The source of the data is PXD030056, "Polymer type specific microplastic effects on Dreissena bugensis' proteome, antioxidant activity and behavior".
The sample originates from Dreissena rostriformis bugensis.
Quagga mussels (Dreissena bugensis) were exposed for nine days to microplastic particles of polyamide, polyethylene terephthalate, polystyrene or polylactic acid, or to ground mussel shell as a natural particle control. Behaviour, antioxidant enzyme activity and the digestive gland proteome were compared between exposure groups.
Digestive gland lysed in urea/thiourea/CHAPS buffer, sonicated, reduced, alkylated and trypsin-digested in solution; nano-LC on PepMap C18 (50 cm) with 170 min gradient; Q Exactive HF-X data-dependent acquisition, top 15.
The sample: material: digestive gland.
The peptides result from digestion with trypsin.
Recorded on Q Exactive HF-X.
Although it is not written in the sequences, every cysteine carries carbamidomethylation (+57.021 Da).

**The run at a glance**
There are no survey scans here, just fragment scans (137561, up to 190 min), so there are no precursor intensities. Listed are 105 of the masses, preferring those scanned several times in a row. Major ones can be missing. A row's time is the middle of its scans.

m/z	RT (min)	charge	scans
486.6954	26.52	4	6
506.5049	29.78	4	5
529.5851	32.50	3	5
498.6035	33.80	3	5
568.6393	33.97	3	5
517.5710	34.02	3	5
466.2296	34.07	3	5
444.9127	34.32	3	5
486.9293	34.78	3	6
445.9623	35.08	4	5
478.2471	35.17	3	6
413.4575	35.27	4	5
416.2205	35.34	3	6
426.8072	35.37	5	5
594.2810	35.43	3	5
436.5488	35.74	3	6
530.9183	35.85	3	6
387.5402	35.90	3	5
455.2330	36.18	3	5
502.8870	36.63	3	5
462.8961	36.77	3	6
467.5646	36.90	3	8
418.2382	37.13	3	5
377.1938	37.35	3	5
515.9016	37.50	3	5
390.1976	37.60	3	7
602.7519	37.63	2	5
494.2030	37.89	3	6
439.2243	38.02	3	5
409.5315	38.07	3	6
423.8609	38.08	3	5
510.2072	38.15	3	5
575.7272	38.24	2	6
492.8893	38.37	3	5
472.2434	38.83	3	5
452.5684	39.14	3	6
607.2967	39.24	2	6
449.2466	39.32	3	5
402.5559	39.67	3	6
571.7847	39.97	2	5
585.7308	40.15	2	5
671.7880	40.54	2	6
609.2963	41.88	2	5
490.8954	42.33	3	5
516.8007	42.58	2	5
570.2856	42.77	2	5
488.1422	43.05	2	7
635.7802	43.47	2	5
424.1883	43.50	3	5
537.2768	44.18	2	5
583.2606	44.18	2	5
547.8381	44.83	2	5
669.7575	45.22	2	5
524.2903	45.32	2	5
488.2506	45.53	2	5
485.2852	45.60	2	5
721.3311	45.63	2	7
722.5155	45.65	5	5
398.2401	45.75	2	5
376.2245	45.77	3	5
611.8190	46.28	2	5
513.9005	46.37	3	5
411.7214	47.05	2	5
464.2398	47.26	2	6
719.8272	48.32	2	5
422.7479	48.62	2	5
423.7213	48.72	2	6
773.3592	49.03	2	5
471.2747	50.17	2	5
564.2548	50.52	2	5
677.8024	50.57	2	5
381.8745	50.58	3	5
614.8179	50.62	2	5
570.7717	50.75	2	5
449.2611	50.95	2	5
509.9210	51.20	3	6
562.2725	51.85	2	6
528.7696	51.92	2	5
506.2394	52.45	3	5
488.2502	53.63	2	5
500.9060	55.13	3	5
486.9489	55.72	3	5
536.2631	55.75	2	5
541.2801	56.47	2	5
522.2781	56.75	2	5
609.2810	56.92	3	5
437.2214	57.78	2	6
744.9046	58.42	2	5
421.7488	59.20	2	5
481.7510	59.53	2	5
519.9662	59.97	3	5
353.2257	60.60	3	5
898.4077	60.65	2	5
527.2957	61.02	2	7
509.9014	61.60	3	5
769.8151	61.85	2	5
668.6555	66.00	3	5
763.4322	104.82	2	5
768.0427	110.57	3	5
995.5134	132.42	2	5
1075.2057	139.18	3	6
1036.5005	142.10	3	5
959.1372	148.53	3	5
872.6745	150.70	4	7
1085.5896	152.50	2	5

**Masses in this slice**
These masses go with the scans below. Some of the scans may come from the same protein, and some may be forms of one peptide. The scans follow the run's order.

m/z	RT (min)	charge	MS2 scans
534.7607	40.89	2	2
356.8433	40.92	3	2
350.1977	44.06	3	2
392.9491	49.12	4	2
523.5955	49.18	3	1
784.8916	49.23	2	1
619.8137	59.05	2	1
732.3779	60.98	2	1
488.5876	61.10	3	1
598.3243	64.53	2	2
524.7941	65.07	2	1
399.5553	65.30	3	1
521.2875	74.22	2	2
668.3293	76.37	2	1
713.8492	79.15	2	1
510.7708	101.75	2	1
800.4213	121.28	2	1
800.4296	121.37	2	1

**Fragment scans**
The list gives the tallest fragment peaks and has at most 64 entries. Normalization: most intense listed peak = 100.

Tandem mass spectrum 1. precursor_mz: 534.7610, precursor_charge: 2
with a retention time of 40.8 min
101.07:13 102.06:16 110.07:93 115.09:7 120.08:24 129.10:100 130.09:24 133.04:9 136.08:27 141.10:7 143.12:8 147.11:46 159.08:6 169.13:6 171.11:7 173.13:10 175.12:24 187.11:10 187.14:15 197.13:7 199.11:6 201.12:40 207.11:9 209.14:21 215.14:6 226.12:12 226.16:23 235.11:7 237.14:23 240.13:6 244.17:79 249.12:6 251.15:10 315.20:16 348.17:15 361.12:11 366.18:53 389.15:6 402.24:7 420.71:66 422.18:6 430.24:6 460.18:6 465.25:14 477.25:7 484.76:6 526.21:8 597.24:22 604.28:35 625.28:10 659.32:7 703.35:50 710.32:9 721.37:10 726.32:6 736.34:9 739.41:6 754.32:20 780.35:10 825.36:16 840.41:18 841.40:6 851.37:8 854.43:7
Peptide candidates:
* DLHVCEAPK (0.99)
Peak identities:
101.07:13(unassigned) 102.06:16(immonium E) 110.07:93(immonium H) 115.09:7(unassigned) 120.08:24(unassigned) 129.10:100(y1-H2O) 130.09:24(y1-NH3) 133.04:9(immonium C(cam)) 136.08:27(unassigned) 141.10:7(unassigned) 143.12:8(unassigned) 147.11:46(y1) 159.08:6(unassigned) 169.13:6(unassigned) 171.11:7(unassigned) 173.13:10(unassigned) 175.12:24(unassigned) 187.11:10(unassigned) 187.14:15(unassigned) 197.13:7(unassigned) 199.11:6(unassigned) 201.12:40(a2) 207.11:9(unassigned) 209.14:21(internal HV-CO) 215.14:6(unassigned) 226.12:12(unassigned) 226.16:23(y2-H2O) 235.11:7(unassigned) 237.14:23(internal HV) 240.13:6(unassigned) 244.17:79(y2) 249.12:6(unassigned) 251.15:10(internal LH) 315.20:16(y3) 348.17:15(b3-H2O) 361.12:11(internal CEA) 366.18:53(b3) 389.15:6(internal VCE) 402.24:7(unassigned) 420.71:66(y7++) 422.18:6(unassigned) 430.24:6(unassigned) 460.18:6(internal VCEA) 465.25:14(b4) 477.25:7(y8++) 484.76:6(unassigned) 526.21:8(internal HVCE) 597.24:22(unassigned) 604.28:35(y5) 625.28:10(b5) 659.32:7(unassigned) 703.35:50(y6) 710.32:9(unassigned) 721.37:10(unassigned) 726.32:6(unassigned) 736.34:9(unassigned) 739.41:6(unassigned) 754.32:20(b6) 780.35:10(unassigned) 825.36:16(b7) 840.41:18(y7) 841.40:6(unassigned) 851.37:8(unassigned) 854.43:7(unassigned)

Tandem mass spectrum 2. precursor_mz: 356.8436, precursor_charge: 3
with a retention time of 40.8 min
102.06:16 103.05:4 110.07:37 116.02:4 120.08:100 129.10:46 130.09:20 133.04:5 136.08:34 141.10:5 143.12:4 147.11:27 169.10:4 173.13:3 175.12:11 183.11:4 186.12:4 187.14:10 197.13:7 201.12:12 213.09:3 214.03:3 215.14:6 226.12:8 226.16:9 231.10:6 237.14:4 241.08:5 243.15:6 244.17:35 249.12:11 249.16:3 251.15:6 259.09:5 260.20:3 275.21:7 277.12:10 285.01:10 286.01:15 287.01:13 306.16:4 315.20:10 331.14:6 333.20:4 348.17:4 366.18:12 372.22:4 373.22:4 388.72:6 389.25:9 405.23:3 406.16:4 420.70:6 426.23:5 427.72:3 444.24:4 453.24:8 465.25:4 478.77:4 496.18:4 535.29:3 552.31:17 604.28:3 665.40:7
Same neutral mass as scan 1, in a different charge state and at about the same time. Recurring here: that scan's b3, b4, y1, y2, y3, y5 and y7++.
Peptide candidates:
* DLHVCEAPK (0.99)
Peak identities:
102.06:16(immonium E) 103.05:4(unassigned) 110.07:37(immonium H) 116.02:4(unassigned) 120.08:100(unassigned) 129.10:46(y1-H2O) 130.09:20(y1-NH3) 133.04:5(immonium C(cam)) 136.08:34(unassigned) 141.10:5(unassigned) 143.12:4(unassigned) 147.11:27(y1) 169.10:4(unassigned) 173.13:3(unassigned) 175.12:11(unassigned) 183.11:4(unassigned) 186.12:4(unassigned) 187.14:10(unassigned) 197.13:7(unassigned) 201.12:12(a2) 213.09:3(unassigned) 214.03:3(unassigned) 215.14:6(unassigned) 226.12:8(unassigned) 226.16:9(y2-H2O) 231.10:6(unassigned) 237.14:4(unassigned) 241.08:5(unassigned) 243.15:6(unassigned) 244.17:35(y2) 249.12:11(unassigned) 249.16:3(unassigned) 251.15:6(unassigned) 259.09:5(unassigned) 260.20:3(unassigned) 275.21:7(unassigned) 277.12:10(unassigned) 285.01:10(unassigned) 286.01:15(unassigned) 287.01:13(unassigned) 306.16:4(unassigned) 315.20:10(y3) 331.14:6(unassigned) 333.20:4(unassigned) 348.17:4(b3-H2O) 366.18:12(b3) 372.22:4(unassigned) 373.22:4(unassigned) 388.72:6(unassigned) 389.25:9(unassigned) 405.23:3(unassigned) 406.16:4(unassigned) 420.70:6(y7++) 426.23:5(y4-H2O) 427.72:3(unassigned) 444.24:4(y4) 453.24:8(unassigned) 465.25:4(b4) 478.77:4(unassigned) 496.18:4(unassigned) 535.29:3(unassigned) 552.31:17(unassigned) 604.28:3(y5) 665.40:7(unassigned)

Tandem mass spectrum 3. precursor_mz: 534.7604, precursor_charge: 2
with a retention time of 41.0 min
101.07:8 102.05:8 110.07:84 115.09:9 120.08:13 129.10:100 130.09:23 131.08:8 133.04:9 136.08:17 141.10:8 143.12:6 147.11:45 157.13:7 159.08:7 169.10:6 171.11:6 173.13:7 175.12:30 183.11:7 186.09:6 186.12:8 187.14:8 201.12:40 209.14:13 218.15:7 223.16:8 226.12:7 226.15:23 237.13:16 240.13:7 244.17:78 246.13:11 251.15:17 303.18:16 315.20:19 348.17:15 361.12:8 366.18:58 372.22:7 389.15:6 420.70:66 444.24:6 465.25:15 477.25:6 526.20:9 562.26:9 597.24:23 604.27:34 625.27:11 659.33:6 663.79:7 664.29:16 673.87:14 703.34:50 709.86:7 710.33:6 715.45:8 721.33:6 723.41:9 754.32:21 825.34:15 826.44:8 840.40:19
The same precursor as scan 1 and at about the same time. Recurring here: scan 1's y1, y2, y3, y5, y6, y7, y7++ and y8++.
Peptide candidates:
* DLHVCEAPK (0.99)
Peak identities:
101.07:8(unassigned) 102.05:8(immonium E) 110.07:84(immonium H) 115.09:9(unassigned) 120.08:13(unassigned) 129.10:100(y1-H2O) 130.09:23(y1-NH3) 131.08:8(unassigned) 133.04:9(immonium C(cam)) 136.08:17(unassigned) 141.10:8(internal AP-CO) 143.12:6(unassigned) 147.11:45(y1) 157.13:7(unassigned) 159.08:7(unassigned) 169.10:6(internal AP) 171.11:6(unassigned) 173.13:7(unassigned) 175.12:30(unassigned) 183.11:7(unassigned) 186.09:6(unassigned) 186.12:8(unassigned) 187.14:8(unassigned) 201.12:40(a2) 209.14:13(internal HV-CO) 218.15:7(unassigned) 223.16:8(internal LH-CO) 226.12:7(unassigned) 226.15:23(y2-H2O) 237.13:16(internal HV) 240.13:7(unassigned) 244.17:78(y2) 246.13:11(unassigned) 251.15:17(internal LH) 303.18:16(unassigned) 315.20:19(y3) 348.17:15(b3-H2O) 361.12:8(internal CEA) 366.18:58(b3) 372.22:7(unassigned) 389.15:6(internal VCE) 420.70:66(y7++) 444.24:6(y4) 465.25:15(b4) 477.25:6(y8++) 526.20:9(unassigned) 562.26:9(unassigned) 597.24:23(unassigned) 604.27:34(y5) 625.27:11(b5) 659.33:6(unassigned) 663.79:7(unassigned) 664.29:16(unassigned) 673.87:14(unassigned) 703.34:50(y6) 709.86:7(unassigned) 710.33:6(unassigned) 715.45:8(unassigned) 721.33:6(unassigned) 723.41:9(unassigned) 754.32:21(b6) 825.34:15(unassigned) 826.44:8(unassigned) 840.40:19(y7)

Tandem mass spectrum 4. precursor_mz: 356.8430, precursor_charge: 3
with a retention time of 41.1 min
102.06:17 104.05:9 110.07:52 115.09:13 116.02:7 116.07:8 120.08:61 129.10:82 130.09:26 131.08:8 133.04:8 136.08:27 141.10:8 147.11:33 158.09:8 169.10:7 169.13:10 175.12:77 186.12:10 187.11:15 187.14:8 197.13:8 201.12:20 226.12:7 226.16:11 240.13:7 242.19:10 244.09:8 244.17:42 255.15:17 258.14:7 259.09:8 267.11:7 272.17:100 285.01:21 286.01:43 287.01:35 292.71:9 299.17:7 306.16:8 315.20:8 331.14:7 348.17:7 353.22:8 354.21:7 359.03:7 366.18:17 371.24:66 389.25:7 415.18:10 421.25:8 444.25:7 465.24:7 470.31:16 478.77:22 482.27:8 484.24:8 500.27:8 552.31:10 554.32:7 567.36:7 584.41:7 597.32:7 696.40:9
The same neutral mass as scan 1, at another charge and at about the same time. Shared peaks include that scan's b3, b4, y1, y2 and y3.
Peptide candidates:
* DLHVCEAPK (0.99)
Peak identities:
102.06:17(immonium E) 104.05:9(unassigned) 110.07:52(immonium H) 115.09:13(unassigned) 116.02:7(unassigned) 116.07:8(unassigned) 120.08:61(unassigned) 129.10:82(y1-H2O) 130.09:26(y1-NH3) 131.08:8(unassigned) 133.04:8(immonium C(cam)) 136.08:27(unassigned) 141.10:8(unassigned) 147.11:33(y1) 158.09:8(unassigned) 169.10:7(unassigned) 169.13:10(unassigned) 175.12:77(unassigned) 186.12:10(unassigned) 187.11:15(unassigned) 187.14:8(unassigned) 197.13:8(unassigned) 201.12:20(a2) 226.12:7(unassigned) 226.16:11(y2-H2O) 240.13:7(unassigned) 242.19:10(unassigned) 244.09:8(unassigned) 244.17:42(y2) 255.15:17(unassigned) 258.14:7(unassigned) 259.09:8(unassigned) 267.11:7(unassigned) 272.17:100(unassigned) 285.01:21(unassigned) 286.01:43(unassigned) 287.01:35(unassigned) 292.71:9(unassigned) 299.17:7(unassigned) 306.16:8(unassigned) 315.20:8(y3) 331.14:7(unassigned) 348.17:7(b3-H2O) 353.22:8(unassigned) 354.21:7(unassigned) 359.03:7(unassigned) 366.18:17(b3) 371.24:66(unassigned) 389.25:7(unassigned) 415.18:10(unassigned) 421.25:8(unassigned) 444.25:7(y4) 465.24:7(b4) 470.31:16(unassigned) 478.77:22(unassigned) 482.27:8(unassigned) 484.24:8(unassigned) 500.27:8(unassigned) 552.31:10(unassigned) 554.32:7(unassigned) 567.36:7(unassigned) 584.41:7(unassigned) 597.32:7(unassigned) 696.40:9(unassigned)

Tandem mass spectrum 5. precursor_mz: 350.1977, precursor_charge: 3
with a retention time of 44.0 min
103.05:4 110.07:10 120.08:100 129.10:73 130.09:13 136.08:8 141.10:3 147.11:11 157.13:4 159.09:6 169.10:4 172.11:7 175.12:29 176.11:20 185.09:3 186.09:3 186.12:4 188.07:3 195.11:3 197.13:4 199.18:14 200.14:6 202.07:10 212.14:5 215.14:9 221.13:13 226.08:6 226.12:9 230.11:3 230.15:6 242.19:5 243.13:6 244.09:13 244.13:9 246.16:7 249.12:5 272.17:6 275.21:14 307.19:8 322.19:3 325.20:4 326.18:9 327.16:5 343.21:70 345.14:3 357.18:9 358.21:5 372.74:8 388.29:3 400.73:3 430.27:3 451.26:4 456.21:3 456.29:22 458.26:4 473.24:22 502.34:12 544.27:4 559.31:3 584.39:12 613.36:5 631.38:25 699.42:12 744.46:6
Peptide candidates:
* FTTDKLPAR (0.99)
Peak identities:
103.05:4(unassigned) 110.07:10(unassigned) 120.08:100(immonium F) 129.10:73(unassigned) 130.09:13(unassigned) 136.08:8(unassigned) 141.10:3(internal PA-CO) 147.11:11(unassigned) 157.13:4(unassigned) 159.09:6(unassigned) 169.10:4(internal PA) 172.11:7(y3++) 175.12:29(y1) 176.11:20(unassigned) 185.09:3(unassigned) 186.09:3(unassigned) 186.12:4(unassigned) 188.07:3(unassigned) 195.11:3(unassigned) 197.13:4(unassigned) 199.18:14(unassigned) 200.14:6(unassigned) 202.07:10(unassigned) 212.14:5(unassigned) 215.14:9(unassigned) 221.13:13(a2) 226.08:6(unassigned) 226.12:9(unassigned) 230.11:3(unassigned) 230.15:6(unassigned) 242.19:5(internal KL) 243.13:6(unassigned) 244.09:13(unassigned) 244.13:9(internal DK) 246.16:7(y2) 249.12:5(b2) 272.17:6(unassigned) 275.21:14(unassigned) 307.19:8(unassigned) 322.19:3(unassigned) 325.20:4(y3-H2O) 326.18:9(y3-NH3) 327.16:5(unassigned) 343.21:70(y3) 345.14:3(unassigned) 357.18:9(unassigned) 358.21:5(unassigned) 372.74:8(unassigned) 388.29:3(unassigned) 400.73:3(y7++) 430.27:3(unassigned) 451.26:4(y8++) 456.21:3(unassigned) 456.29:22(y4) 458.26:4(internal TDKL) 473.24:22(unassigned) 502.34:12(unassigned) 544.27:4(unassigned) 559.31:3(unassigned) 584.39:12(y5) 613.36:5(unassigned) 631.38:25(unassigned) 699.42:12(y6) 744.46:6(unassigned)

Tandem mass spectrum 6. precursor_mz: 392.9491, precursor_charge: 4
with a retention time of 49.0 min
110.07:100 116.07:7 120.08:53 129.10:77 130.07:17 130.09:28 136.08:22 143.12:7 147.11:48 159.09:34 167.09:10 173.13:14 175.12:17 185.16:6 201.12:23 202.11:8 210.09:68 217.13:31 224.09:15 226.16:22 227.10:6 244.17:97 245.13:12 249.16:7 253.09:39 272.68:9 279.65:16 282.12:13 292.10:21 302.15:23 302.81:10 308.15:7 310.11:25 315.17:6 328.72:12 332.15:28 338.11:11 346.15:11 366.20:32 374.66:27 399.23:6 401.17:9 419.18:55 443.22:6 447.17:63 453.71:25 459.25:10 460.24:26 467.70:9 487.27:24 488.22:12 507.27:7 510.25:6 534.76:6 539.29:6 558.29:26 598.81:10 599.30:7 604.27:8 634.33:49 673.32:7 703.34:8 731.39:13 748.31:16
Against scan 2, the neutral mass is about 500.26 Da heavier. Shared peaks include that scan's y1, y2 and y5.
Peptide candidates:
* GSDIKDLHVCEAPK (0.90)
Peak identities:
110.07:100(immonium H) 116.07:7(unassigned) 120.08:53(unassigned) 129.10:77(y1-H2O) 130.07:17(unassigned) 130.09:28(y1-NH3) 136.08:22(unassigned) 143.12:7(unassigned) 147.11:48(y1) 159.09:34(unassigned) 167.09:10(unassigned) 173.13:14(unassigned) 175.12:17(unassigned) 185.16:6(unassigned) 201.12:23(unassigned) 202.11:8(unassigned) 210.09:68(unassigned) 217.13:31(unassigned) 224.09:15(unassigned) 226.16:22(y2-H2O) 227.10:6(unassigned) 244.17:97(y2) 245.13:12(unassigned) 249.16:7(unassigned) 253.09:39(unassigned) 272.68:9(unassigned) 279.65:16(unassigned) 282.12:13(unassigned) 292.10:21(unassigned) 302.15:23(unassigned) 302.81:10(unassigned) 308.15:7(unassigned) 310.11:25(unassigned) 315.17:6(unassigned) 328.72:12(unassigned) 332.15:28(unassigned) 338.11:11(unassigned) 346.15:11(unassigned) 366.20:32(unassigned) 374.66:27(unassigned) 399.23:6(unassigned) 401.17:9(unassigned) 419.18:55(unassigned) 443.22:6(unassigned) 447.17:63(unassigned) 453.71:25(unassigned) 459.25:10(unassigned) 460.24:26(unassigned) 467.70:9(unassigned) 487.27:24(unassigned) 488.22:12(unassigned) 507.27:7(unassigned) 510.25:6(internal LHVC) 534.76:6(y9++) 539.29:6(unassigned) 558.29:26(unassigned) 598.81:10(y10++) 599.30:7(unassigned) 604.27:8(y5) 634.33:49(unassigned) 673.32:7(unassigned) 703.34:8(y6) 731.39:13(unassigned) 748.31:16(unassigned)

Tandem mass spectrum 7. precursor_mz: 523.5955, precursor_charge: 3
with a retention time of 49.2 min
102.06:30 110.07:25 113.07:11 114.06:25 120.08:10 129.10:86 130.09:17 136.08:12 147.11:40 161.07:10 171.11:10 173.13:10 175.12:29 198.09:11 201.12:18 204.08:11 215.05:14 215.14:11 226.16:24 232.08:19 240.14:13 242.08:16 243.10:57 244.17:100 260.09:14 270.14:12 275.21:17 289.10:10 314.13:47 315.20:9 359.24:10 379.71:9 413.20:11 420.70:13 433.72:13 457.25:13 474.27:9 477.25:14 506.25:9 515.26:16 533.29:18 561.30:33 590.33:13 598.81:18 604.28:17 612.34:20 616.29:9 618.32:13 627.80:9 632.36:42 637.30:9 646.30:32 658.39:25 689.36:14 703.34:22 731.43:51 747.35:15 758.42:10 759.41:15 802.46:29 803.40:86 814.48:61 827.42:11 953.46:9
Same neutral mass as scan 6, in a different charge state and at about the same time. Shared peaks include that scan's y1, y2, y5, y6 and y10++.
Peptide candidates:
* GSDIKDLHVCEAPK (0.99)
Peak identities:
102.06:30(immonium E) 110.07:25(immonium H) 113.07:11(unassigned) 114.06:25(unassigned) 120.08:10(unassigned) 129.10:86(y1-H2O) 130.09:17(y1-NH3) 136.08:12(unassigned) 147.11:40(y1) 161.07:10(unassigned) 171.11:10(unassigned) 173.13:10(unassigned) 175.12:29(unassigned) 198.09:11(unassigned) 201.12:18(unassigned) 204.08:11(unassigned) 215.05:14(unassigned) 215.14:11(unassigned) 226.16:24(y2-H2O) 232.08:19(unassigned) 240.14:13(unassigned) 242.08:16(b3-H2O) 243.10:57(unassigned) 244.17:100(y2) 260.09:14(b3) 270.14:12(unassigned) 275.21:17(unassigned) 289.10:10(unassigned) 314.13:47(unassigned) 315.20:9(y3) 359.24:10(unassigned) 379.71:9(unassigned) 413.20:11(unassigned) 420.70:13(y7++) 433.72:13(b8++) 457.25:13(unassigned) 474.27:9(unassigned) 477.25:14(y8++) 506.25:9(unassigned) 515.26:16(unassigned) 533.29:18(unassigned) 561.30:33(unassigned) 590.33:13(unassigned) 598.81:18(y10++) 604.28:17(y5) 612.34:20(unassigned) 616.29:9(b6) 618.32:13(unassigned) 627.80:9(b11++) 632.36:42(unassigned) 637.30:9(unassigned) 646.30:32(unassigned) 658.39:25(unassigned) 689.36:14(unassigned) 703.34:22(y6) 731.43:51(unassigned) 747.35:15(unassigned) 758.42:10(unassigned) 759.41:15(unassigned) 802.46:29(unassigned) 803.40:86(unassigned) 814.48:61(unassigned) 827.42:11(unassigned) 953.46:9(unassigned)

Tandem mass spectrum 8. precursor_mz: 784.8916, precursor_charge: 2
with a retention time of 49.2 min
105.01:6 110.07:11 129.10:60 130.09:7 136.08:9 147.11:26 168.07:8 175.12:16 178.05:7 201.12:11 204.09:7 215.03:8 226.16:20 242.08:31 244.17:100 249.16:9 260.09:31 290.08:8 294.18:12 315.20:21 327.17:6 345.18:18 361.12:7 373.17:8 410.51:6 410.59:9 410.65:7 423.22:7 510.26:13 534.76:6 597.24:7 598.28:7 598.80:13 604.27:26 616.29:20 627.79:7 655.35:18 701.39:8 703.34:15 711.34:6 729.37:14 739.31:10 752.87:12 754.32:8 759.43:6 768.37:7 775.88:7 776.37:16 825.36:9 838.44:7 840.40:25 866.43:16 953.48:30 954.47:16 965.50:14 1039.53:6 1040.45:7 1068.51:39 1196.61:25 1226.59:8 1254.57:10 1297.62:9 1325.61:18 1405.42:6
Same neutral mass as scan 6, in a different charge state and at about the same time. Recurring here: that scan's y1, y2, y5, y6, y9++ and y10++.
Peptide candidates:
* GSDIKDLHVCEAPK (0.99)
Peak identities:
105.01:6(unassigned) 110.07:11(immonium H) 129.10:60(y1-H2O) 130.09:7(y1-NH3) 136.08:9(unassigned) 147.11:26(y1) 168.07:8(unassigned) 175.12:16(unassigned) 178.05:7(unassigned) 201.12:11(unassigned) 204.09:7(unassigned) 215.03:8(unassigned) 226.16:20(y2-H2O) 242.08:31(b3-H2O) 244.17:100(y2) 249.16:9(unassigned) 260.09:31(b3) 290.08:8(internal CE) 294.18:12(unassigned) 315.20:21(y3) 327.17:6(unassigned) 345.18:18(a4) 361.12:7(internal CEA) 373.17:8(b4) 410.51:6(unassigned) 410.59:9(unassigned) 410.65:7(unassigned) 423.22:7(unassigned) 510.26:13(unassigned) 534.76:6(y9++) 597.24:7(unassigned) 598.28:7(b6-H2O) 598.80:13(y10++) 604.27:26(y5) 616.29:20(b6) 627.79:7(b11++) 655.35:18(y11++) 701.39:8(unassigned) 703.34:15(y6) 711.34:6(unassigned) 729.37:14(b7) 739.31:10(unassigned) 752.87:12(unassigned) 754.32:8(unassigned) 759.43:6(unassigned) 768.37:7(unassigned) 775.88:7(prec-H2O++) 776.37:16(prec-NH3++) 825.36:9(unassigned) 838.44:7(a8) 840.40:25(y7) 866.43:16(b8) 953.48:30(y8) 954.47:16(unassigned) 965.50:14(b9) 1039.53:6(unassigned) 1040.45:7(unassigned) 1068.51:39(y9) 1196.61:25(y10) 1226.59:8(unassigned) 1254.57:10(b11) 1297.62:9(a12) 1325.61:18(b12) 1405.42:6(unassigned)

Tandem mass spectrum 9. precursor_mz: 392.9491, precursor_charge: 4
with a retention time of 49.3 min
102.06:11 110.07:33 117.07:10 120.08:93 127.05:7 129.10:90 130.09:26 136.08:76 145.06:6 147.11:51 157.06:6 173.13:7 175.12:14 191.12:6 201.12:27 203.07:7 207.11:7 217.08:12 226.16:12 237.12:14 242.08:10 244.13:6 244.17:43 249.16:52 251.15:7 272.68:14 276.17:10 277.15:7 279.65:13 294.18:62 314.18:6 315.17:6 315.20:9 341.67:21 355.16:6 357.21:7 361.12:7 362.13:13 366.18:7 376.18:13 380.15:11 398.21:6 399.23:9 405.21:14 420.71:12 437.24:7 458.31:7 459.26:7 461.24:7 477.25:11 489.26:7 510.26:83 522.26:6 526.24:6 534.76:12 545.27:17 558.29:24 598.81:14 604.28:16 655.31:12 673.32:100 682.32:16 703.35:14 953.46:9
The same precursor as scan 6 and at about the same time. The peaks in common include scan 6's y1, y2, y5, y6, y9++ and y10++.
Peptide candidates:
* GSDIKDLHVCEAPK (0.99)
Peak identities:
102.06:11(immonium E) 110.07:33(immonium H) 117.07:10(a2) 120.08:93(unassigned) 127.05:7(b2-H2O) 129.10:90(y1-H2O) 130.09:26(y1-NH3) 136.08:76(unassigned) 145.06:6(b2) 147.11:51(y1) 157.06:6(unassigned) 173.13:7(unassigned) 175.12:14(unassigned) 191.12:6(unassigned) 201.12:27(unassigned) 203.07:7(unassigned) 207.11:7(unassigned) 217.08:12(unassigned) 226.16:12(y2-H2O) 237.12:14(unassigned) 242.08:10(b3-H2O) 244.13:6(unassigned) 244.17:43(y2) 249.16:52(unassigned) 251.15:7(unassigned) 272.68:14(unassigned) 276.17:10(unassigned) 277.15:7(unassigned) 279.65:13(unassigned) 294.18:62(unassigned) 314.18:6(unassigned) 315.17:6(unassigned) 315.20:9(y3) 341.67:21(unassigned) 355.16:6(b4-H2O) 357.21:7(internal DIK) 361.12:7(internal CEA) 362.13:13(unassigned) 366.18:7(internal DLH) 376.18:13(unassigned) 380.15:11(unassigned) 398.21:6(unassigned) 399.23:9(unassigned) 405.21:14(unassigned) 420.71:12(y7++) 437.24:7(y11+++) 458.31:7(unassigned) 459.26:7(unassigned) 461.24:7(unassigned) 477.25:11(y8++) 489.26:7(unassigned) 510.26:83(unassigned) 522.26:6(unassigned) 526.24:6(y9-NH3++) 534.76:12(y9++) 545.27:17(unassigned) 558.29:24(unassigned) 598.81:14(y10++) 604.28:16(y5) 655.31:12(unassigned) 673.32:100(unassigned) 682.32:16(unassigned) 703.35:14(y6) 953.46:9(unassigned)

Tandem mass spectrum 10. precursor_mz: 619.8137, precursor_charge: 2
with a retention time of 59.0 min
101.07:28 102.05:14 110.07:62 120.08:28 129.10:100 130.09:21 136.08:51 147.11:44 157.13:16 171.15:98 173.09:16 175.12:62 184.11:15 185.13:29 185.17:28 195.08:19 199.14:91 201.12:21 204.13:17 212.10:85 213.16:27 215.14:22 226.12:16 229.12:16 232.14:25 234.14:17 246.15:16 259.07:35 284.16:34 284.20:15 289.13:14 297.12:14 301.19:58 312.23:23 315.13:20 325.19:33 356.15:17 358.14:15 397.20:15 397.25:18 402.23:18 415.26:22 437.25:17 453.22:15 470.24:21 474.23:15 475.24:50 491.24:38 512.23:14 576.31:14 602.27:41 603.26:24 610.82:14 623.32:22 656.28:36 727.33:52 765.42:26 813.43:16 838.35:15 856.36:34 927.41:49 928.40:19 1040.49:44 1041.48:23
Peptide candidates:
* VVLAEAGSDYSK (0.99)
Peak identities:
101.07:28(unassigned) 102.05:14(immonium E) 110.07:62(unassigned) 120.08:28(unassigned) 129.10:100(y1-H2O) 130.09:21(y1-NH3) 136.08:51(immonium Y) 147.11:44(y1) 157.13:16(unassigned) 171.15:98(a2) 173.09:16(unassigned) 175.12:62(unassigned) 184.11:15(unassigned) 185.13:29(unassigned) 185.17:28(unassigned) 195.08:19(unassigned) 199.14:91(b2) 201.12:21(unassigned) 204.13:17(unassigned) 212.10:85(unassigned) 213.16:27(unassigned) 215.14:22(unassigned) 226.12:16(unassigned) 229.12:16(unassigned) 232.14:25(unassigned) 234.14:17(y2) 246.15:16(unassigned) 259.07:35(unassigned) 284.16:34(unassigned) 284.20:15(internal VLA) 289.13:14(unassigned) 297.12:14(unassigned) 301.19:58(unassigned) 312.23:23(b3) 315.13:20(unassigned) 325.19:33(unassigned) 356.15:17(unassigned) 358.14:15(unassigned) 397.20:15(unassigned) 397.25:18(unassigned) 402.23:18(unassigned) 415.26:22(unassigned) 437.25:17(unassigned) 453.22:15(unassigned) 470.24:21(unassigned) 474.23:15(unassigned) 475.24:50(unassigned) 491.24:38(unassigned) 512.23:14(y4) 576.31:14(unassigned) 602.27:41(unassigned) 603.26:24(unassigned) 610.82:14(prec-H2O++) 623.32:22(unassigned) 656.28:36(y6) 727.33:52(y7) 765.42:26(unassigned) 813.43:16(unassigned) 838.35:15(y8-H2O) 856.36:34(y8) 927.41:49(y9) 928.40:19(unassigned) 1040.49:44(y10) 1041.48:23(unassigned)

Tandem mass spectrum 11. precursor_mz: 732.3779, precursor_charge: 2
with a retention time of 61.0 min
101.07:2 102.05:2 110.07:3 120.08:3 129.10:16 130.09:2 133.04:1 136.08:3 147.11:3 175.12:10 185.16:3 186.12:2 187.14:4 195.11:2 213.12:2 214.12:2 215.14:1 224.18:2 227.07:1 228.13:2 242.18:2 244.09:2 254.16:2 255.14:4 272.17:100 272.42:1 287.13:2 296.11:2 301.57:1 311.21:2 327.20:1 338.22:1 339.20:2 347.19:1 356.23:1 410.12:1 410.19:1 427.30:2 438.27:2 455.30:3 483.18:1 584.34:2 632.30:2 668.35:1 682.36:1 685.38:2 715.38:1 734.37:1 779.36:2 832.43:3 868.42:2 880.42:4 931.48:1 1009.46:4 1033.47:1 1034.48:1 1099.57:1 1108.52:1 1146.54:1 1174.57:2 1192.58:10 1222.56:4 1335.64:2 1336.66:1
Peptide candidates:
* KLNVETFGTSDPR (0.99)
Peak identities:
101.07:2(unassigned) 102.05:2(immonium E) 110.07:3(unassigned) 120.08:3(immonium F) 129.10:16(unassigned) 130.09:2(unassigned) 133.04:1(unassigned) 136.08:3(unassigned) 147.11:3(unassigned) 175.12:10(y1) 185.16:3(unassigned) 186.12:2(internal NV-CO) 187.14:4(unassigned) 195.11:2(unassigned) 213.12:2(unassigned) 214.12:2(internal NV) 215.14:1(unassigned) 224.18:2(b2-H2O) 227.07:1(unassigned) 228.13:2(internal LN) 242.18:2(b2) 244.09:2(unassigned) 254.16:2(y2-H2O) 255.14:4(y2-NH3) 272.17:100(y2) 272.42:1(unassigned) 287.13:2(unassigned) 296.11:2(unassigned) 301.57:1(unassigned) 311.21:2(unassigned) 327.20:1(internal LNV) 338.22:1(b3-H2O) 339.20:2(b3-NH3) 347.19:1(unassigned) 356.23:1(b3) 410.12:1(unassigned) 410.19:1(unassigned) 427.30:2(a4) 438.27:2(b4-NH3) 455.30:3(b4) 483.18:1(unassigned) 584.34:2(b5) 632.30:2(y6) 668.35:1(b6-NH3) 682.36:1(unassigned) 685.38:2(b6) 715.38:1(unassigned) 734.37:1(unassigned) 779.36:2(y7) 832.43:3(unassigned) 868.42:2(unassigned) 880.42:4(y8) 931.48:1(unassigned) 1009.46:4(y9) 1033.47:1(unassigned) 1034.48:1(unassigned) 1099.57:1(unassigned) 1108.52:1(y10) 1146.54:1(unassigned) 1174.57:2(b11-H2O) 1192.58:10(b11) 1222.56:4(y11) 1335.64:2(y12) 1336.66:1(unassigned)

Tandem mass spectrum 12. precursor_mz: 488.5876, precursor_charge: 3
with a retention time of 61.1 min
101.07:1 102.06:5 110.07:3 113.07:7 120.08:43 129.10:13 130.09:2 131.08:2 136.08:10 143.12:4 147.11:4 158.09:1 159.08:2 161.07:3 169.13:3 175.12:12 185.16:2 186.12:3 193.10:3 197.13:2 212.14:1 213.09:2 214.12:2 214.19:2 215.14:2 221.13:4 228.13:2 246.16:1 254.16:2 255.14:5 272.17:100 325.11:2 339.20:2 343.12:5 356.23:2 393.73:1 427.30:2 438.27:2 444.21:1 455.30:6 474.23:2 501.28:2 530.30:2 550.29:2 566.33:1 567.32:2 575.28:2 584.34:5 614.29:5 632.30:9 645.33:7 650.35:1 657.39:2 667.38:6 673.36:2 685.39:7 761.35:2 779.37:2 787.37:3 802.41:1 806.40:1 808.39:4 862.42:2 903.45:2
The same neutral mass as scan 11, in a different charge state and at about the same time. Shared peaks include that scan's b3, b4, b5, b6, y1, y2, y6 and y7.
Peptide candidates:
* KLNVETFGTSDPR (0.99)
Peak identities:
101.07:1(unassigned) 102.06:5(immonium E) 110.07:3(unassigned) 113.07:7(unassigned) 120.08:43(immonium F) 129.10:13(unassigned) 130.09:2(unassigned) 131.08:2(internal GT-CO) 136.08:10(unassigned) 143.12:4(unassigned) 147.11:4(unassigned) 158.09:1(y1-NH3) 159.08:2(internal GT) 161.07:3(unassigned) 169.13:3(unassigned) 175.12:12(y1) 185.16:2(unassigned) 186.12:3(internal NV-CO) 193.10:3(unassigned) 197.13:2(unassigned) 212.14:1(unassigned) 213.09:2(internal DP) 214.12:2(internal NV) 214.19:2(a2) 215.14:2(unassigned) 221.13:4(unassigned) 228.13:2(internal LN) 246.16:1(unassigned) 254.16:2(y2-H2O) 255.14:5(y2-NH3) 272.17:100(y2) 325.11:2(unassigned) 339.20:2(b3-NH3) 343.12:5(unassigned) 356.23:2(b3) 393.73:1(unassigned) 427.30:2(a4) 438.27:2(b4-NH3) 444.21:1(internal NVET) 455.30:6(b4) 474.23:2(y4) 501.28:2(unassigned) 530.30:2(unassigned) 550.29:2(unassigned) 566.33:1(b5-H2O) 567.32:2(b5-NH3) 575.28:2(y5) 584.34:5(b5) 614.29:5(y6-H2O) 632.30:9(y6) 645.33:7(unassigned) 650.35:1(unassigned) 657.39:2(a6) 667.38:6(b6-H2O) 673.36:2(unassigned) 685.39:7(b6) 761.35:2(y7-H2O) 779.37:2(y7) 787.37:3(unassigned) 802.41:1(unassigned) 806.40:1(unassigned) 808.39:4(unassigned) 862.42:2(unassigned) 903.45:2(unassigned)

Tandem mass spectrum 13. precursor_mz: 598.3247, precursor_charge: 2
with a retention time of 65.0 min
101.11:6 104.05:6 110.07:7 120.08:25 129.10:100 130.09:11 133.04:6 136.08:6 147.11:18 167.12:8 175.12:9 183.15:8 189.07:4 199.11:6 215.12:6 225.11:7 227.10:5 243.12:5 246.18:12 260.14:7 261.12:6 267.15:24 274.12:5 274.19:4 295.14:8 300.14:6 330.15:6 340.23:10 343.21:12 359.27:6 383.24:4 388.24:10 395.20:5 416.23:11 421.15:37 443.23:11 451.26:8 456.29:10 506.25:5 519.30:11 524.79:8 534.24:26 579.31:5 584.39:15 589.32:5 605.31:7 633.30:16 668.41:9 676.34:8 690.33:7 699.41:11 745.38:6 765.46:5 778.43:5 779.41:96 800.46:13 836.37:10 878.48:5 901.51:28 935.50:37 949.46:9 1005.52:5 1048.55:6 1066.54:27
Against scan 5, this peptide measures about 147.06 Da heavier. Recurring here: scan 5's y1, y3, y4, y5, y6 and y8++.
Peptide candidates:
* FFTTDKLPAR (0.99)
Peak identities:
101.11:6(immonium K) 104.05:6(unassigned) 110.07:7(unassigned) 120.08:25(immonium F) 129.10:100(unassigned) 130.09:11(unassigned) 133.04:6(unassigned) 136.08:6(unassigned) 147.11:18(unassigned) 167.12:8(unassigned) 175.12:9(y1) 183.15:8(unassigned) 189.07:4(unassigned) 199.11:6(unassigned) 215.12:6(unassigned) 225.11:7(unassigned) 227.10:5(unassigned) 243.12:5(unassigned) 246.18:12(unassigned) 260.14:7(unassigned) 261.12:6(unassigned) 267.15:24(a2) 274.12:5(unassigned) 274.19:4(unassigned) 295.14:8(b2) 300.14:6(unassigned) 330.15:6(unassigned) 340.23:10(unassigned) 343.21:12(y3) 359.27:6(unassigned) 383.24:4(unassigned) 388.24:10(unassigned) 395.20:5(unassigned) 416.23:11(unassigned) 421.15:37(unassigned) 443.23:11(unassigned) 451.26:8(y8++) 456.29:10(y4) 506.25:5(unassigned) 519.30:11(unassigned) 524.79:8(y9++) 534.24:26(unassigned) 579.31:5(unassigned) 584.39:15(y5) 589.32:5(prec-H2O++) 605.31:7(unassigned) 633.30:16(unassigned) 668.41:9(unassigned) 676.34:8(unassigned) 690.33:7(unassigned) 699.41:11(y6) 745.38:6(unassigned) 765.46:5(unassigned) 778.43:5(unassigned) 779.41:96(unassigned) 800.46:13(y7) 836.37:10(unassigned) 878.48:5(unassigned) 901.51:28(y8) 935.50:37(unassigned) 949.46:9(unassigned) 1005.52:5(unassigned) 1048.55:6(unassigned) 1066.54:27(unassigned)
Looks chimeric with: KMGVPYCIVK, charge 2, m/z 597.82; its peaks: y1 147.11, y2 246.18, b2 260.14, y3 359.27, b4 416.23, y4 519.30, y6 779.41, b7 836.37, y7 878.48, y8 935.50, b8 949.46, y9 1066.54

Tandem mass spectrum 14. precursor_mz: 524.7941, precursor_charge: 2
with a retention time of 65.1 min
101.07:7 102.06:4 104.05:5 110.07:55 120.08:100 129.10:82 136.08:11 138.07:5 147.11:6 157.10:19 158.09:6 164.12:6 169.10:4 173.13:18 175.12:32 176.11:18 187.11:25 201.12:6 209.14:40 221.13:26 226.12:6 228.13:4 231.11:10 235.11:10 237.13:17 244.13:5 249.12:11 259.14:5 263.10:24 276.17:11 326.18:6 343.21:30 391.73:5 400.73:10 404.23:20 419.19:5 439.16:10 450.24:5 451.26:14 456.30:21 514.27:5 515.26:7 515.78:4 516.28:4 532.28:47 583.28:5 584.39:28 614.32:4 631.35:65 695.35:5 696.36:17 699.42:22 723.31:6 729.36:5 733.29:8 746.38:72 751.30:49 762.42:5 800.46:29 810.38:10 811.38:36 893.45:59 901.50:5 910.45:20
The same neutral mass as scan 5, in a different charge state, but 21 min later. Recurring here: that scan's b2, y1, y3, y4, y5, y6, y7++ and y8++.
Peptide candidates:
* FTTDKLPAR (0.99)
Peak identities:
101.07:7(unassigned) 102.06:4(unassigned) 104.05:5(unassigned) 110.07:55(unassigned) 120.08:100(immonium F) 129.10:82(unassigned) 136.08:11(unassigned) 138.07:5(unassigned) 147.11:6(unassigned) 157.10:19(unassigned) 158.09:6(y1-NH3) 164.12:6(unassigned) 169.10:4(unassigned) 173.13:18(unassigned) 175.12:32(y1) 176.11:18(unassigned) 187.11:25(unassigned) 201.12:6(unassigned) 209.14:40(unassigned) 221.13:26(a2) 226.12:6(unassigned) 228.13:4(unassigned) 231.11:10(b2-H2O) 235.11:10(unassigned) 237.13:17(unassigned) 244.13:5(unassigned) 249.12:11(b2) 259.14:5(unassigned) 263.10:24(unassigned) 276.17:11(unassigned) 326.18:6(y3-NH3) 343.21:30(y3) 391.73:5(y7-H2O++) 400.73:10(y7++) 404.23:20(unassigned) 419.19:5(unassigned) 439.16:10(unassigned) 450.24:5(unassigned) 451.26:14(y8++) 456.30:21(y4) 514.27:5(unassigned) 515.26:7(unassigned) 515.78:4(prec-H2O++) 516.28:4(prec-NH3++) 532.28:47(unassigned) 583.28:5(unassigned) 584.39:28(y5) 614.32:4(unassigned) 631.35:65(unassigned) 695.35:5(unassigned) 696.36:17(unassigned) 699.42:22(y6) 723.31:6(unassigned) 729.36:5(unassigned) 733.29:8(unassigned) 746.38:72(unassigned) 751.30:49(unassigned) 762.42:5(unassigned) 800.46:29(y7) 810.38:10(unassigned) 811.38:36(unassigned) 893.45:59(unassigned) 901.50:5(y8) 910.45:20(unassigned)

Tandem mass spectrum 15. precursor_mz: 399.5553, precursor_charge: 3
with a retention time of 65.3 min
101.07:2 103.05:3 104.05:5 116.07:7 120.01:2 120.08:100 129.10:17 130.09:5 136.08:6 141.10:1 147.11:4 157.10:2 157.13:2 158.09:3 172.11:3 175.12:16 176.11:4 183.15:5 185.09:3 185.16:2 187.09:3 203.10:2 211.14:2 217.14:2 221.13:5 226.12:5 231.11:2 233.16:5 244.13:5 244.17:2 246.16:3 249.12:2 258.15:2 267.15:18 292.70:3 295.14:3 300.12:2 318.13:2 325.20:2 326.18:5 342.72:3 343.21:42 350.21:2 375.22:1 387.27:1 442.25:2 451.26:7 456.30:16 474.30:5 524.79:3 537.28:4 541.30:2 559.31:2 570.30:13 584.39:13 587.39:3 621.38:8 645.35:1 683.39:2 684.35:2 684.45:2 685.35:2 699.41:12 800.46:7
Peptide candidates:
* FFTTDKLPAR via the M+1 peak (0.99)
Peak identities:
101.07:2(unassigned) 103.05:3(unassigned) 104.05:5(unassigned) 116.07:7(unassigned) 120.01:2(unassigned) 120.08:100(immonium F) 129.10:17(unassigned) 130.09:5(unassigned) 136.08:6(unassigned) 141.10:1(unassigned) 147.11:4(unassigned) 157.10:2(unassigned) 157.13:2(unassigned) 158.09:3(y1-NH3) 172.11:3(y3++) 175.12:16(y1) 176.11:4(unassigned) 183.15:5(internal LP-CO) 185.09:3(internal TT-H2O) 185.16:2(unassigned) 187.09:3(unassigned) 203.10:2(internal TT) 211.14:2(internal LP) 217.14:2(unassigned) 221.13:5(internal FT-CO) 226.12:5(unassigned) 231.11:2(internal FT-H2O) 233.16:5(unassigned) 244.13:5(internal DK) 244.17:2(unassigned) 246.16:3(y2) 249.12:2(internal FT) 258.15:2(unassigned) 267.15:18(a2) 292.70:3(y5++) 295.14:3(b2) 300.12:2(internal TTD-H2O) 318.13:2(internal TTD) 325.20:2(y3-H2O) 326.18:5(y3-NH3) 342.72:3(unassigned) 343.21:42(y3) 350.21:2(y6++) 375.22:1(unassigned) 387.27:1(unassigned) 442.25:2(y8-H2O++) 451.26:7(y8++) 456.30:16(y4) 474.30:5(unassigned) 524.79:3(y9++) 537.28:4(unassigned) 541.30:2(unassigned) 559.31:2(unassigned) 570.30:13(unassigned) 584.39:13(y5) 587.39:3(unassigned) 621.38:8(unassigned) 645.35:1(unassigned) 683.39:2(unassigned) 684.35:2(unassigned) 684.45:2(unassigned) 685.35:2(unassigned) 699.41:12(y6) 800.46:7(y7)

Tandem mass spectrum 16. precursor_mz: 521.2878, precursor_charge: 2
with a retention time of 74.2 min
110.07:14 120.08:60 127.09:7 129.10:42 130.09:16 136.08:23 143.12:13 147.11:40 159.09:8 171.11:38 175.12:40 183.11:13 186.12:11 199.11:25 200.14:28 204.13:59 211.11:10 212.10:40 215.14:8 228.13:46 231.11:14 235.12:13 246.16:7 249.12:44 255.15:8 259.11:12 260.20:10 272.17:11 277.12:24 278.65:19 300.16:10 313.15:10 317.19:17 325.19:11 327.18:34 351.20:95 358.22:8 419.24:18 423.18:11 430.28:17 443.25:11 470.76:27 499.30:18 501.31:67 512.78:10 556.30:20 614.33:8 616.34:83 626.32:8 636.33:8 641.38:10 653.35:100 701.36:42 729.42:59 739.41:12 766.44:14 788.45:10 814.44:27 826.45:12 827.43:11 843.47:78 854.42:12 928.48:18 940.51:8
Peptide candidates:
* INISDNLPR (0.98)
Peak identities:
110.07:14(unassigned) 120.08:60(unassigned) 127.09:7(unassigned) 129.10:42(unassigned) 130.09:16(unassigned) 136.08:23(unassigned) 143.12:13(unassigned) 147.11:40(unassigned) 159.09:8(unassigned) 171.11:38(unassigned) 175.12:40(y1) 183.11:13(unassigned) 186.12:11(unassigned) 199.11:25(unassigned) 200.14:28(a2) 204.13:59(unassigned) 211.11:10(b2-NH3) 212.10:40(unassigned) 215.14:8(unassigned) 228.13:46(b2) 231.11:14(unassigned) 235.12:13(unassigned) 246.16:7(unassigned) 249.12:44(unassigned) 255.15:8(y2-NH3) 259.11:12(unassigned) 260.20:10(unassigned) 272.17:11(y2) 277.12:24(unassigned) 278.65:19(unassigned) 300.16:10(unassigned) 313.15:10(unassigned) 317.19:17(unassigned) 325.19:11(unassigned) 327.18:34(unassigned) 351.20:95(unassigned) 358.22:8(unassigned) 419.24:18(unassigned) 423.18:11(unassigned) 430.28:17(unassigned) 443.25:11(unassigned) 470.76:27(unassigned) 499.30:18(y4) 501.31:67(unassigned) 512.78:10(prec-NH3++) 556.30:20(unassigned) 614.33:8(y5) 616.34:83(unassigned) 626.32:8(unassigned) 636.33:8(unassigned) 641.38:10(unassigned) 653.35:100(unassigned) 701.36:42(y6) 729.42:59(unassigned) 739.41:12(unassigned) 766.44:14(unassigned) 788.45:10(unassigned) 814.44:27(y7) 826.45:12(unassigned) 827.43:11(unassigned) 843.47:78(unassigned) 854.42:12(unassigned) 928.48:18(y8) 940.51:8(unassigned)

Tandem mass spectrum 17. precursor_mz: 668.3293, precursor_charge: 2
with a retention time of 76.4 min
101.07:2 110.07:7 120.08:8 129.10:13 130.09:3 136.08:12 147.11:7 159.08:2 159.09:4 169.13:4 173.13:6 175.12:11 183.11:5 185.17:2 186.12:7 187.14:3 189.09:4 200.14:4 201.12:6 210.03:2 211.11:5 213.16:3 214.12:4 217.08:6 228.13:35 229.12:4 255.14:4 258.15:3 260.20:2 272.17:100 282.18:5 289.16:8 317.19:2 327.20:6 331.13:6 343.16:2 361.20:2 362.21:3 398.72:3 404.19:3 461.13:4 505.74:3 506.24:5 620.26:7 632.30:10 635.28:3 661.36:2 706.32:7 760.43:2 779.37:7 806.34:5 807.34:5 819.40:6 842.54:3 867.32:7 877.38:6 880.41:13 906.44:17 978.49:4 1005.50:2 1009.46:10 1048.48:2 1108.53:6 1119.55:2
Relative to scan 12, this peptide measures about 128.10 Da lighter. Recurring here: scan 12's y1, y2, y6 and y7. Moved by the same mass: scan 12's b3 to 228.13 (b2 here), b4 to 327.20 (b3 here).
Peptide candidates:
* LNVETFGTSDPR (0.99)
Peak identities:
101.07:2(unassigned) 110.07:7(unassigned) 120.08:8(immonium F) 129.10:13(unassigned) 130.09:3(unassigned) 136.08:12(unassigned) 147.11:7(unassigned) 159.08:2(internal GT) 159.09:4(unassigned) 169.13:4(unassigned) 173.13:6(unassigned) 175.12:11(y1) 183.11:5(unassigned) 185.17:2(unassigned) 186.12:7(internal NV-CO) 187.14:3(unassigned) 189.09:4(internal TS) 200.14:4(a2) 201.12:6(internal VE-CO) 210.03:2(unassigned) 211.11:5(b2-NH3) 213.16:3(unassigned) 214.12:4(internal NV) 217.08:6(unassigned) 228.13:35(b2) 229.12:4(internal VE) 255.14:4(y2-NH3) 258.15:3(unassigned) 260.20:2(unassigned) 272.17:100(y2) 282.18:5(unassigned) 289.16:8(unassigned) 317.19:2(unassigned) 327.20:6(b3) 331.13:6(unassigned) 343.16:2(internal NVE) 361.20:2(unassigned) 362.21:3(unassigned) 398.72:3(unassigned) 404.19:3(unassigned) 461.13:4(unassigned) 505.74:3(unassigned) 506.24:5(unassigned) 620.26:7(unassigned) 632.30:10(y6) 635.28:3(unassigned) 661.36:2(unassigned) 706.32:7(unassigned) 760.43:2(unassigned) 779.37:7(y7) 806.34:5(unassigned) 807.34:5(unassigned) 819.40:6(unassigned) 842.54:3(unassigned) 867.32:7(unassigned) 877.38:6(unassigned) 880.41:13(y8) 906.44:17(unassigned) 978.49:4(unassigned) 1005.50:2(unassigned) 1009.46:10(y9) 1048.48:2(unassigned) 1108.53:6(y10) 1119.55:2(unassigned)

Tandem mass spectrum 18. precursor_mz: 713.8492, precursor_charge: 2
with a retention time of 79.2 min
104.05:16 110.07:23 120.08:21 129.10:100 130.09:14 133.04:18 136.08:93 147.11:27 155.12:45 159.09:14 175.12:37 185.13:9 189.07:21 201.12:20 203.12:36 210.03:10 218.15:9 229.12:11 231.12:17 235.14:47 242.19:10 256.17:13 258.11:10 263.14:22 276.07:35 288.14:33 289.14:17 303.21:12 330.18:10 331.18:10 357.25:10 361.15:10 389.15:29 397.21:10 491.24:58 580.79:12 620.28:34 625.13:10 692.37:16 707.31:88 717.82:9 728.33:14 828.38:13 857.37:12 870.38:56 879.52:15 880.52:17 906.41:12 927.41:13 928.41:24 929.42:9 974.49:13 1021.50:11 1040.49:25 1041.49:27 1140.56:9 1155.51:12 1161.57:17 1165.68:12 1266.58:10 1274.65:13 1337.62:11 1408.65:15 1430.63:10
Relative to scan 10, the neutral mass is about 188.07 Da heavier. Recurring here: scan 10's y1, y9 and y10.
Peptide candidates:
* MGVVLAEAGSDYSK (0.80)
* something else (0.20)
Peak identities:
104.05:16(immonium M) 110.07:23(unassigned) 120.08:21(unassigned) 129.10:100(y1-H2O) 130.09:14(y1-NH3) 133.04:18(unassigned) 136.08:93(immonium Y) 147.11:27(y1) 155.12:45(unassigned) 159.09:14(unassigned) 175.12:37(unassigned) 185.13:9(unassigned) 189.07:21(b2) 201.12:20(unassigned) 203.12:36(unassigned) 210.03:10(unassigned) 218.15:9(unassigned) 229.12:11(unassigned) 231.12:17(unassigned) 235.14:47(unassigned) 242.19:10(unassigned) 256.17:13(unassigned) 258.11:10(unassigned) 263.14:22(unassigned) 276.07:35(unassigned) 288.14:33(b3) 289.14:17(unassigned) 303.21:12(unassigned) 330.18:10(unassigned) 331.18:10(unassigned) 357.25:10(unassigned) 361.15:10(unassigned) 389.15:29(unassigned) 397.21:10(y3) 491.24:58(unassigned) 580.79:12(unassigned) 620.28:34(unassigned) 625.13:10(unassigned) 692.37:16(unassigned) 707.31:88(unassigned) 717.82:9(unassigned) 728.33:14(unassigned) 828.38:13(unassigned) 857.37:12(unassigned) 870.38:56(unassigned) 879.52:15(unassigned) 880.52:17(unassigned) 906.41:12(unassigned) 927.41:13(y9) 928.41:24(unassigned) 929.42:9(unassigned) 974.49:13(unassigned) 1021.50:11(unassigned) 1040.49:25(y10) 1041.49:27(y10 13C) 1140.56:9(unassigned) 1155.51:12(unassigned) 1161.57:17(unassigned) 1165.68:12(unassigned) 1266.58:10(unassigned) 1274.65:13(unassigned) 1337.62:11(unassigned) 1408.65:15(unassigned) 1430.63:10(unassigned)

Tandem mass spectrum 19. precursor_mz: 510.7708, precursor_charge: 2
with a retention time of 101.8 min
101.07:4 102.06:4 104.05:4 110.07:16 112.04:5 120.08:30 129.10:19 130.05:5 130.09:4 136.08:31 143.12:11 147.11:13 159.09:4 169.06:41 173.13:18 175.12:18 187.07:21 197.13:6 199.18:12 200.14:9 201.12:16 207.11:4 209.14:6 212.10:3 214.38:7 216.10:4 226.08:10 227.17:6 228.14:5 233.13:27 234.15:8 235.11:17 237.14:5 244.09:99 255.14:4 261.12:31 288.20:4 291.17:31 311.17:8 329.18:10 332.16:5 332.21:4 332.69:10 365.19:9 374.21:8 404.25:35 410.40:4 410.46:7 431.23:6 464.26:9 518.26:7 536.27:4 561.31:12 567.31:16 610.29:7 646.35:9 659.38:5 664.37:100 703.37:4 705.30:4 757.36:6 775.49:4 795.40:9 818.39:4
Peptide candidates:
* [+42.0106]-SGGIPYLGSK (0.99)
Peak identities:
101.07:4(unassigned) 102.06:4(a1) 104.05:4(unassigned) 110.07:16(unassigned) 112.04:5(unassigned) 120.08:30(unassigned) 129.10:19(y1-H2O) 130.05:5(b1) 130.09:4(y1-NH3) 136.08:31(immonium Y) 143.12:11(unassigned) 147.11:13(y1) 159.09:4(unassigned) 169.06:41(b2-H2O) 173.13:18(unassigned) 175.12:18(unassigned) 187.07:21(b2) 197.13:6(unassigned) 199.18:12(unassigned) 200.14:9(unassigned) 201.12:16(unassigned) 207.11:4(unassigned) 209.14:6(unassigned) 212.10:3(unassigned) 214.38:7(unassigned) 216.10:4(a3) 226.08:10(b3-H2O) 227.17:6(unassigned) 228.14:5(internal GGI) 233.13:27(internal PY-CO) 234.15:8(y2) 235.11:17(unassigned) 237.14:5(unassigned) 244.09:99(b3) 255.14:4(unassigned) 261.12:31(internal PY) 288.20:4(unassigned) 291.17:31(y3) 311.17:8(unassigned) 329.18:10(unassigned) 332.16:5(unassigned) 332.21:4(unassigned) 332.69:10(y6++) 365.19:9(unassigned) 374.21:8(internal IPY) 404.25:35(y4) 410.40:4(unassigned) 410.46:7(unassigned) 431.23:6(internal GIPY) 464.26:9(unassigned) 518.26:7(internal PYLGS) 536.27:4(unassigned) 561.31:12(unassigned) 567.31:16(y5) 610.29:7(unassigned) 646.35:9(y6-H2O) 659.38:5(unassigned) 664.37:100(y6) 703.37:4(unassigned) 705.30:4(unassigned) 757.36:6(unassigned) 775.49:4(unassigned) 795.40:9(unassigned) 818.39:4(unassigned)

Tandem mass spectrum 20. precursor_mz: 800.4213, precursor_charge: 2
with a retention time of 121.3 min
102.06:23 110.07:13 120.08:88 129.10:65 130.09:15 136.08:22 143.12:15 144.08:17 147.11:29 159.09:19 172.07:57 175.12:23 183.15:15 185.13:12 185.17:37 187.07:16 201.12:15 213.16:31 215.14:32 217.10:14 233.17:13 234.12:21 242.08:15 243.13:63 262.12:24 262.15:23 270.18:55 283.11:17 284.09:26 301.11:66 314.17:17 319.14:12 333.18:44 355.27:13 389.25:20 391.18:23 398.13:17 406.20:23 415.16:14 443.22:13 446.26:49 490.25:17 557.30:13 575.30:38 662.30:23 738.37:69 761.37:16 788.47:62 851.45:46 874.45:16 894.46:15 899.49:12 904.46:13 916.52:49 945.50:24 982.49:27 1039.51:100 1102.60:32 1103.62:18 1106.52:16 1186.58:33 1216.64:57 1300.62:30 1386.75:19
Peptide candidates:
* VE[+14.0157]IEAVAIVGDVKDE (0.40)
* something else (0.60)
Peak identities:
102.06:23(immonium E) 110.07:13(unassigned) 120.08:88(unassigned) 129.10:65(unassigned) 130.09:15(unassigned) 136.08:22(unassigned) 143.12:15(unassigned) 144.08:17(unassigned) 147.11:29(unassigned) 159.09:19(unassigned) 172.07:57(unassigned) 175.12:23(unassigned) 183.15:15(unassigned) 185.13:12(unassigned) 185.17:37(unassigned) 187.07:16(unassigned) 201.12:15(unassigned) 213.16:31(unassigned) 215.14:32(a2) 217.10:14(unassigned) 233.17:13(unassigned) 234.12:21(unassigned) 242.08:15(unassigned) 243.13:63(b2) 262.12:24(unassigned) 262.15:23(unassigned) 270.18:55(unassigned) 283.11:17(unassigned) 284.09:26(unassigned) 301.11:66(unassigned) 314.17:17(unassigned) 319.14:12(unassigned) 333.18:44(unassigned) 355.27:13(unassigned) 389.25:20(unassigned) 391.18:23(y3) 398.13:17(unassigned) 406.20:23(unassigned) 415.16:14(unassigned) 443.22:13(unassigned) 446.26:49(unassigned) 490.25:17(y4) 557.30:13(unassigned) 575.30:38(unassigned) 662.30:23(y6) 738.37:69(unassigned) 761.37:16(y7) 788.47:62(unassigned) 851.45:46(unassigned) 874.45:16(y8) 894.46:15(unassigned) 899.49:12(unassigned) 904.46:13(unassigned) 916.52:49(unassigned) 945.50:24(y9) 982.49:27(unassigned) 1039.51:100(unassigned) 1102.60:32(unassigned) 1103.62:18(unassigned) 1106.52:16(unassigned) 1186.58:33(unassigned) 1216.64:57(unassigned) 1300.62:30(unassigned) 1386.75:19(unassigned)

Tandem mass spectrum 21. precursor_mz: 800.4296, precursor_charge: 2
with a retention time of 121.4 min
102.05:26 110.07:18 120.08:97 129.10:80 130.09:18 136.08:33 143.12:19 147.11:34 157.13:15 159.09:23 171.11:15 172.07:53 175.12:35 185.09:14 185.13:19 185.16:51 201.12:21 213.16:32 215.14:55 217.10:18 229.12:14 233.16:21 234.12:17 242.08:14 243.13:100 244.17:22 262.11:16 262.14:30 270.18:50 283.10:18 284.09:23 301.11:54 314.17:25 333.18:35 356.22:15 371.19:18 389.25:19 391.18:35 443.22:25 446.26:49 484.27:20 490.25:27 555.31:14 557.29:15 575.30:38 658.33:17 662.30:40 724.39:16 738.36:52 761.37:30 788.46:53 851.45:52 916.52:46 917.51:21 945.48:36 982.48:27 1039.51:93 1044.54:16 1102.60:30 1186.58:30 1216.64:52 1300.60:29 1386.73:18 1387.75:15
Peptide candidates:
* VE[+14.0157]IEAVAIVGDVKDE (0.85)
* something else (0.15)
Peak identities:
102.05:26(immonium E) 110.07:18(unassigned) 120.08:97(unassigned) 129.10:80(unassigned) 130.09:18(unassigned) 136.08:33(unassigned) 143.12:19(unassigned) 147.11:34(unassigned) 157.13:15(unassigned) 159.09:23(unassigned) 171.11:15(unassigned) 172.07:53(unassigned) 175.12:35(unassigned) 185.09:14(unassigned) 185.13:19(unassigned) 185.16:51(unassigned) 201.12:21(unassigned) 213.16:32(unassigned) 215.14:55(a2) 217.10:18(unassigned) 229.12:14(unassigned) 233.16:21(unassigned) 234.12:17(unassigned) 242.08:14(unassigned) 243.13:100(b2) 244.17:22(unassigned) 262.11:16(unassigned) 262.14:30(unassigned) 270.18:50(unassigned) 283.10:18(unassigned) 284.09:23(unassigned) 301.11:54(unassigned) 314.17:25(unassigned) 333.18:35(unassigned) 356.22:15(b3) 371.19:18(unassigned) 389.25:19(unassigned) 391.18:35(y3) 443.22:25(unassigned) 446.26:49(unassigned) 484.27:20(unassigned) 490.25:27(y4) 555.31:14(unassigned) 557.29:15(unassigned) 575.30:38(unassigned) 658.33:17(unassigned) 662.30:40(y6) 724.39:16(unassigned) 738.36:52(unassigned) 761.37:30(y7) 788.46:53(unassigned) 851.45:52(unassigned) 916.52:46(unassigned) 917.51:21(unassigned) 945.48:36(y9) 982.48:27(unassigned) 1039.51:93(unassigned) 1044.54:16(y10) 1102.60:30(unassigned) 1186.58:30(unassigned) 1216.64:52(unassigned) 1300.60:29(unassigned) 1386.73:18(unassigned) 1387.75:15(unassigned)

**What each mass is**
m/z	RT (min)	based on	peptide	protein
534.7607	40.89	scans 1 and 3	DLHVCEAPK	Uncharacterized protein (A0A9D4DW72)
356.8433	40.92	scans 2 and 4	DLHVCEAPK	Uncharacterized protein (A0A9D4DW72)
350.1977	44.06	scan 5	FTTDKLPAR	Uncharacterized protein (A0A9D3YCU2)
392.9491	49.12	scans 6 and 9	GSDIKDLHVCEAPK	Uncharacterized protein (A0A9D4DW72)
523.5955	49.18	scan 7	GSDIKDLHVCEAPK	Uncharacterized protein (A0A9D4DW72)
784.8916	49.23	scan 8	GSDIKDLHVCEAPK	Uncharacterized protein (A0A9D4DW72)
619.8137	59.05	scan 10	VVLAEAGSDYSK	Uncharacterized protein (A0A9D3YCU2)
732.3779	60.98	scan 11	KLNVETFGTSDPR	Uncharacterized protein (A0A9D4DW72)
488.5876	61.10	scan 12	KLNVETFGTSDPR	Uncharacterized protein (A0A9D4DW72)
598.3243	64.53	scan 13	FFTTDKLPAR	Uncharacterized protein (A0A9D3YCU2)
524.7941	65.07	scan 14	FTTDKLPAR	Uncharacterized protein (A0A9D3YCU2)
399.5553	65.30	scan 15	FFTTDKLPAR via the M+1 peak	Uncharacterized protein (A0A9D3YCU2)
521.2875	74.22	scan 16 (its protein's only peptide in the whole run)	INISDNLPR	Uncharacterized protein (A0A9D4E6V9) (rests on one peptide)
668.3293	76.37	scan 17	LNVETFGTSDPR	Uncharacterized protein (A0A9D4DW72)
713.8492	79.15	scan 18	MGVVLAEAGSDYSK (uncertain)	Uncharacterized protein (A0A9D3YCU2), if the peptide is right
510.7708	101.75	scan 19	[+42.0106]-SGGIPYLGSK	Uncharacterized protein (A0A9D4DW72)
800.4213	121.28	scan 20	VE[+14.0157]IEAVAIVGDVKDE (only a guess)	Uncharacterized protein (A0A9D3YCU2), if the peptide is right
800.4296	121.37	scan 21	VE[+14.0157]IEAVAIVGDVKDE	Uncharacterized protein (A0A9D3YCU2)

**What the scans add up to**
- Scans 1, 2, 3, 4, 6, 7, 8, 9, 11, 12, 17 and 19: 5 peptides of Uncharacterized protein (DPMN_170367, A0A9D4DW72, Dreissena polymorpha). These scans cover residues 2-11, 69-82 and 453-465 of its 556 residues.
- Scans 5, 10, 13, 14, 15 and 21: 4 peptides of Uncharacterized protein (DPMN_085483, A0A9D3YCU2, Dreissena polymorpha). These scans cover residues 67-78, 102-111 and 125-139 of its 139 residues. Scans 18 and 20 may belong here too.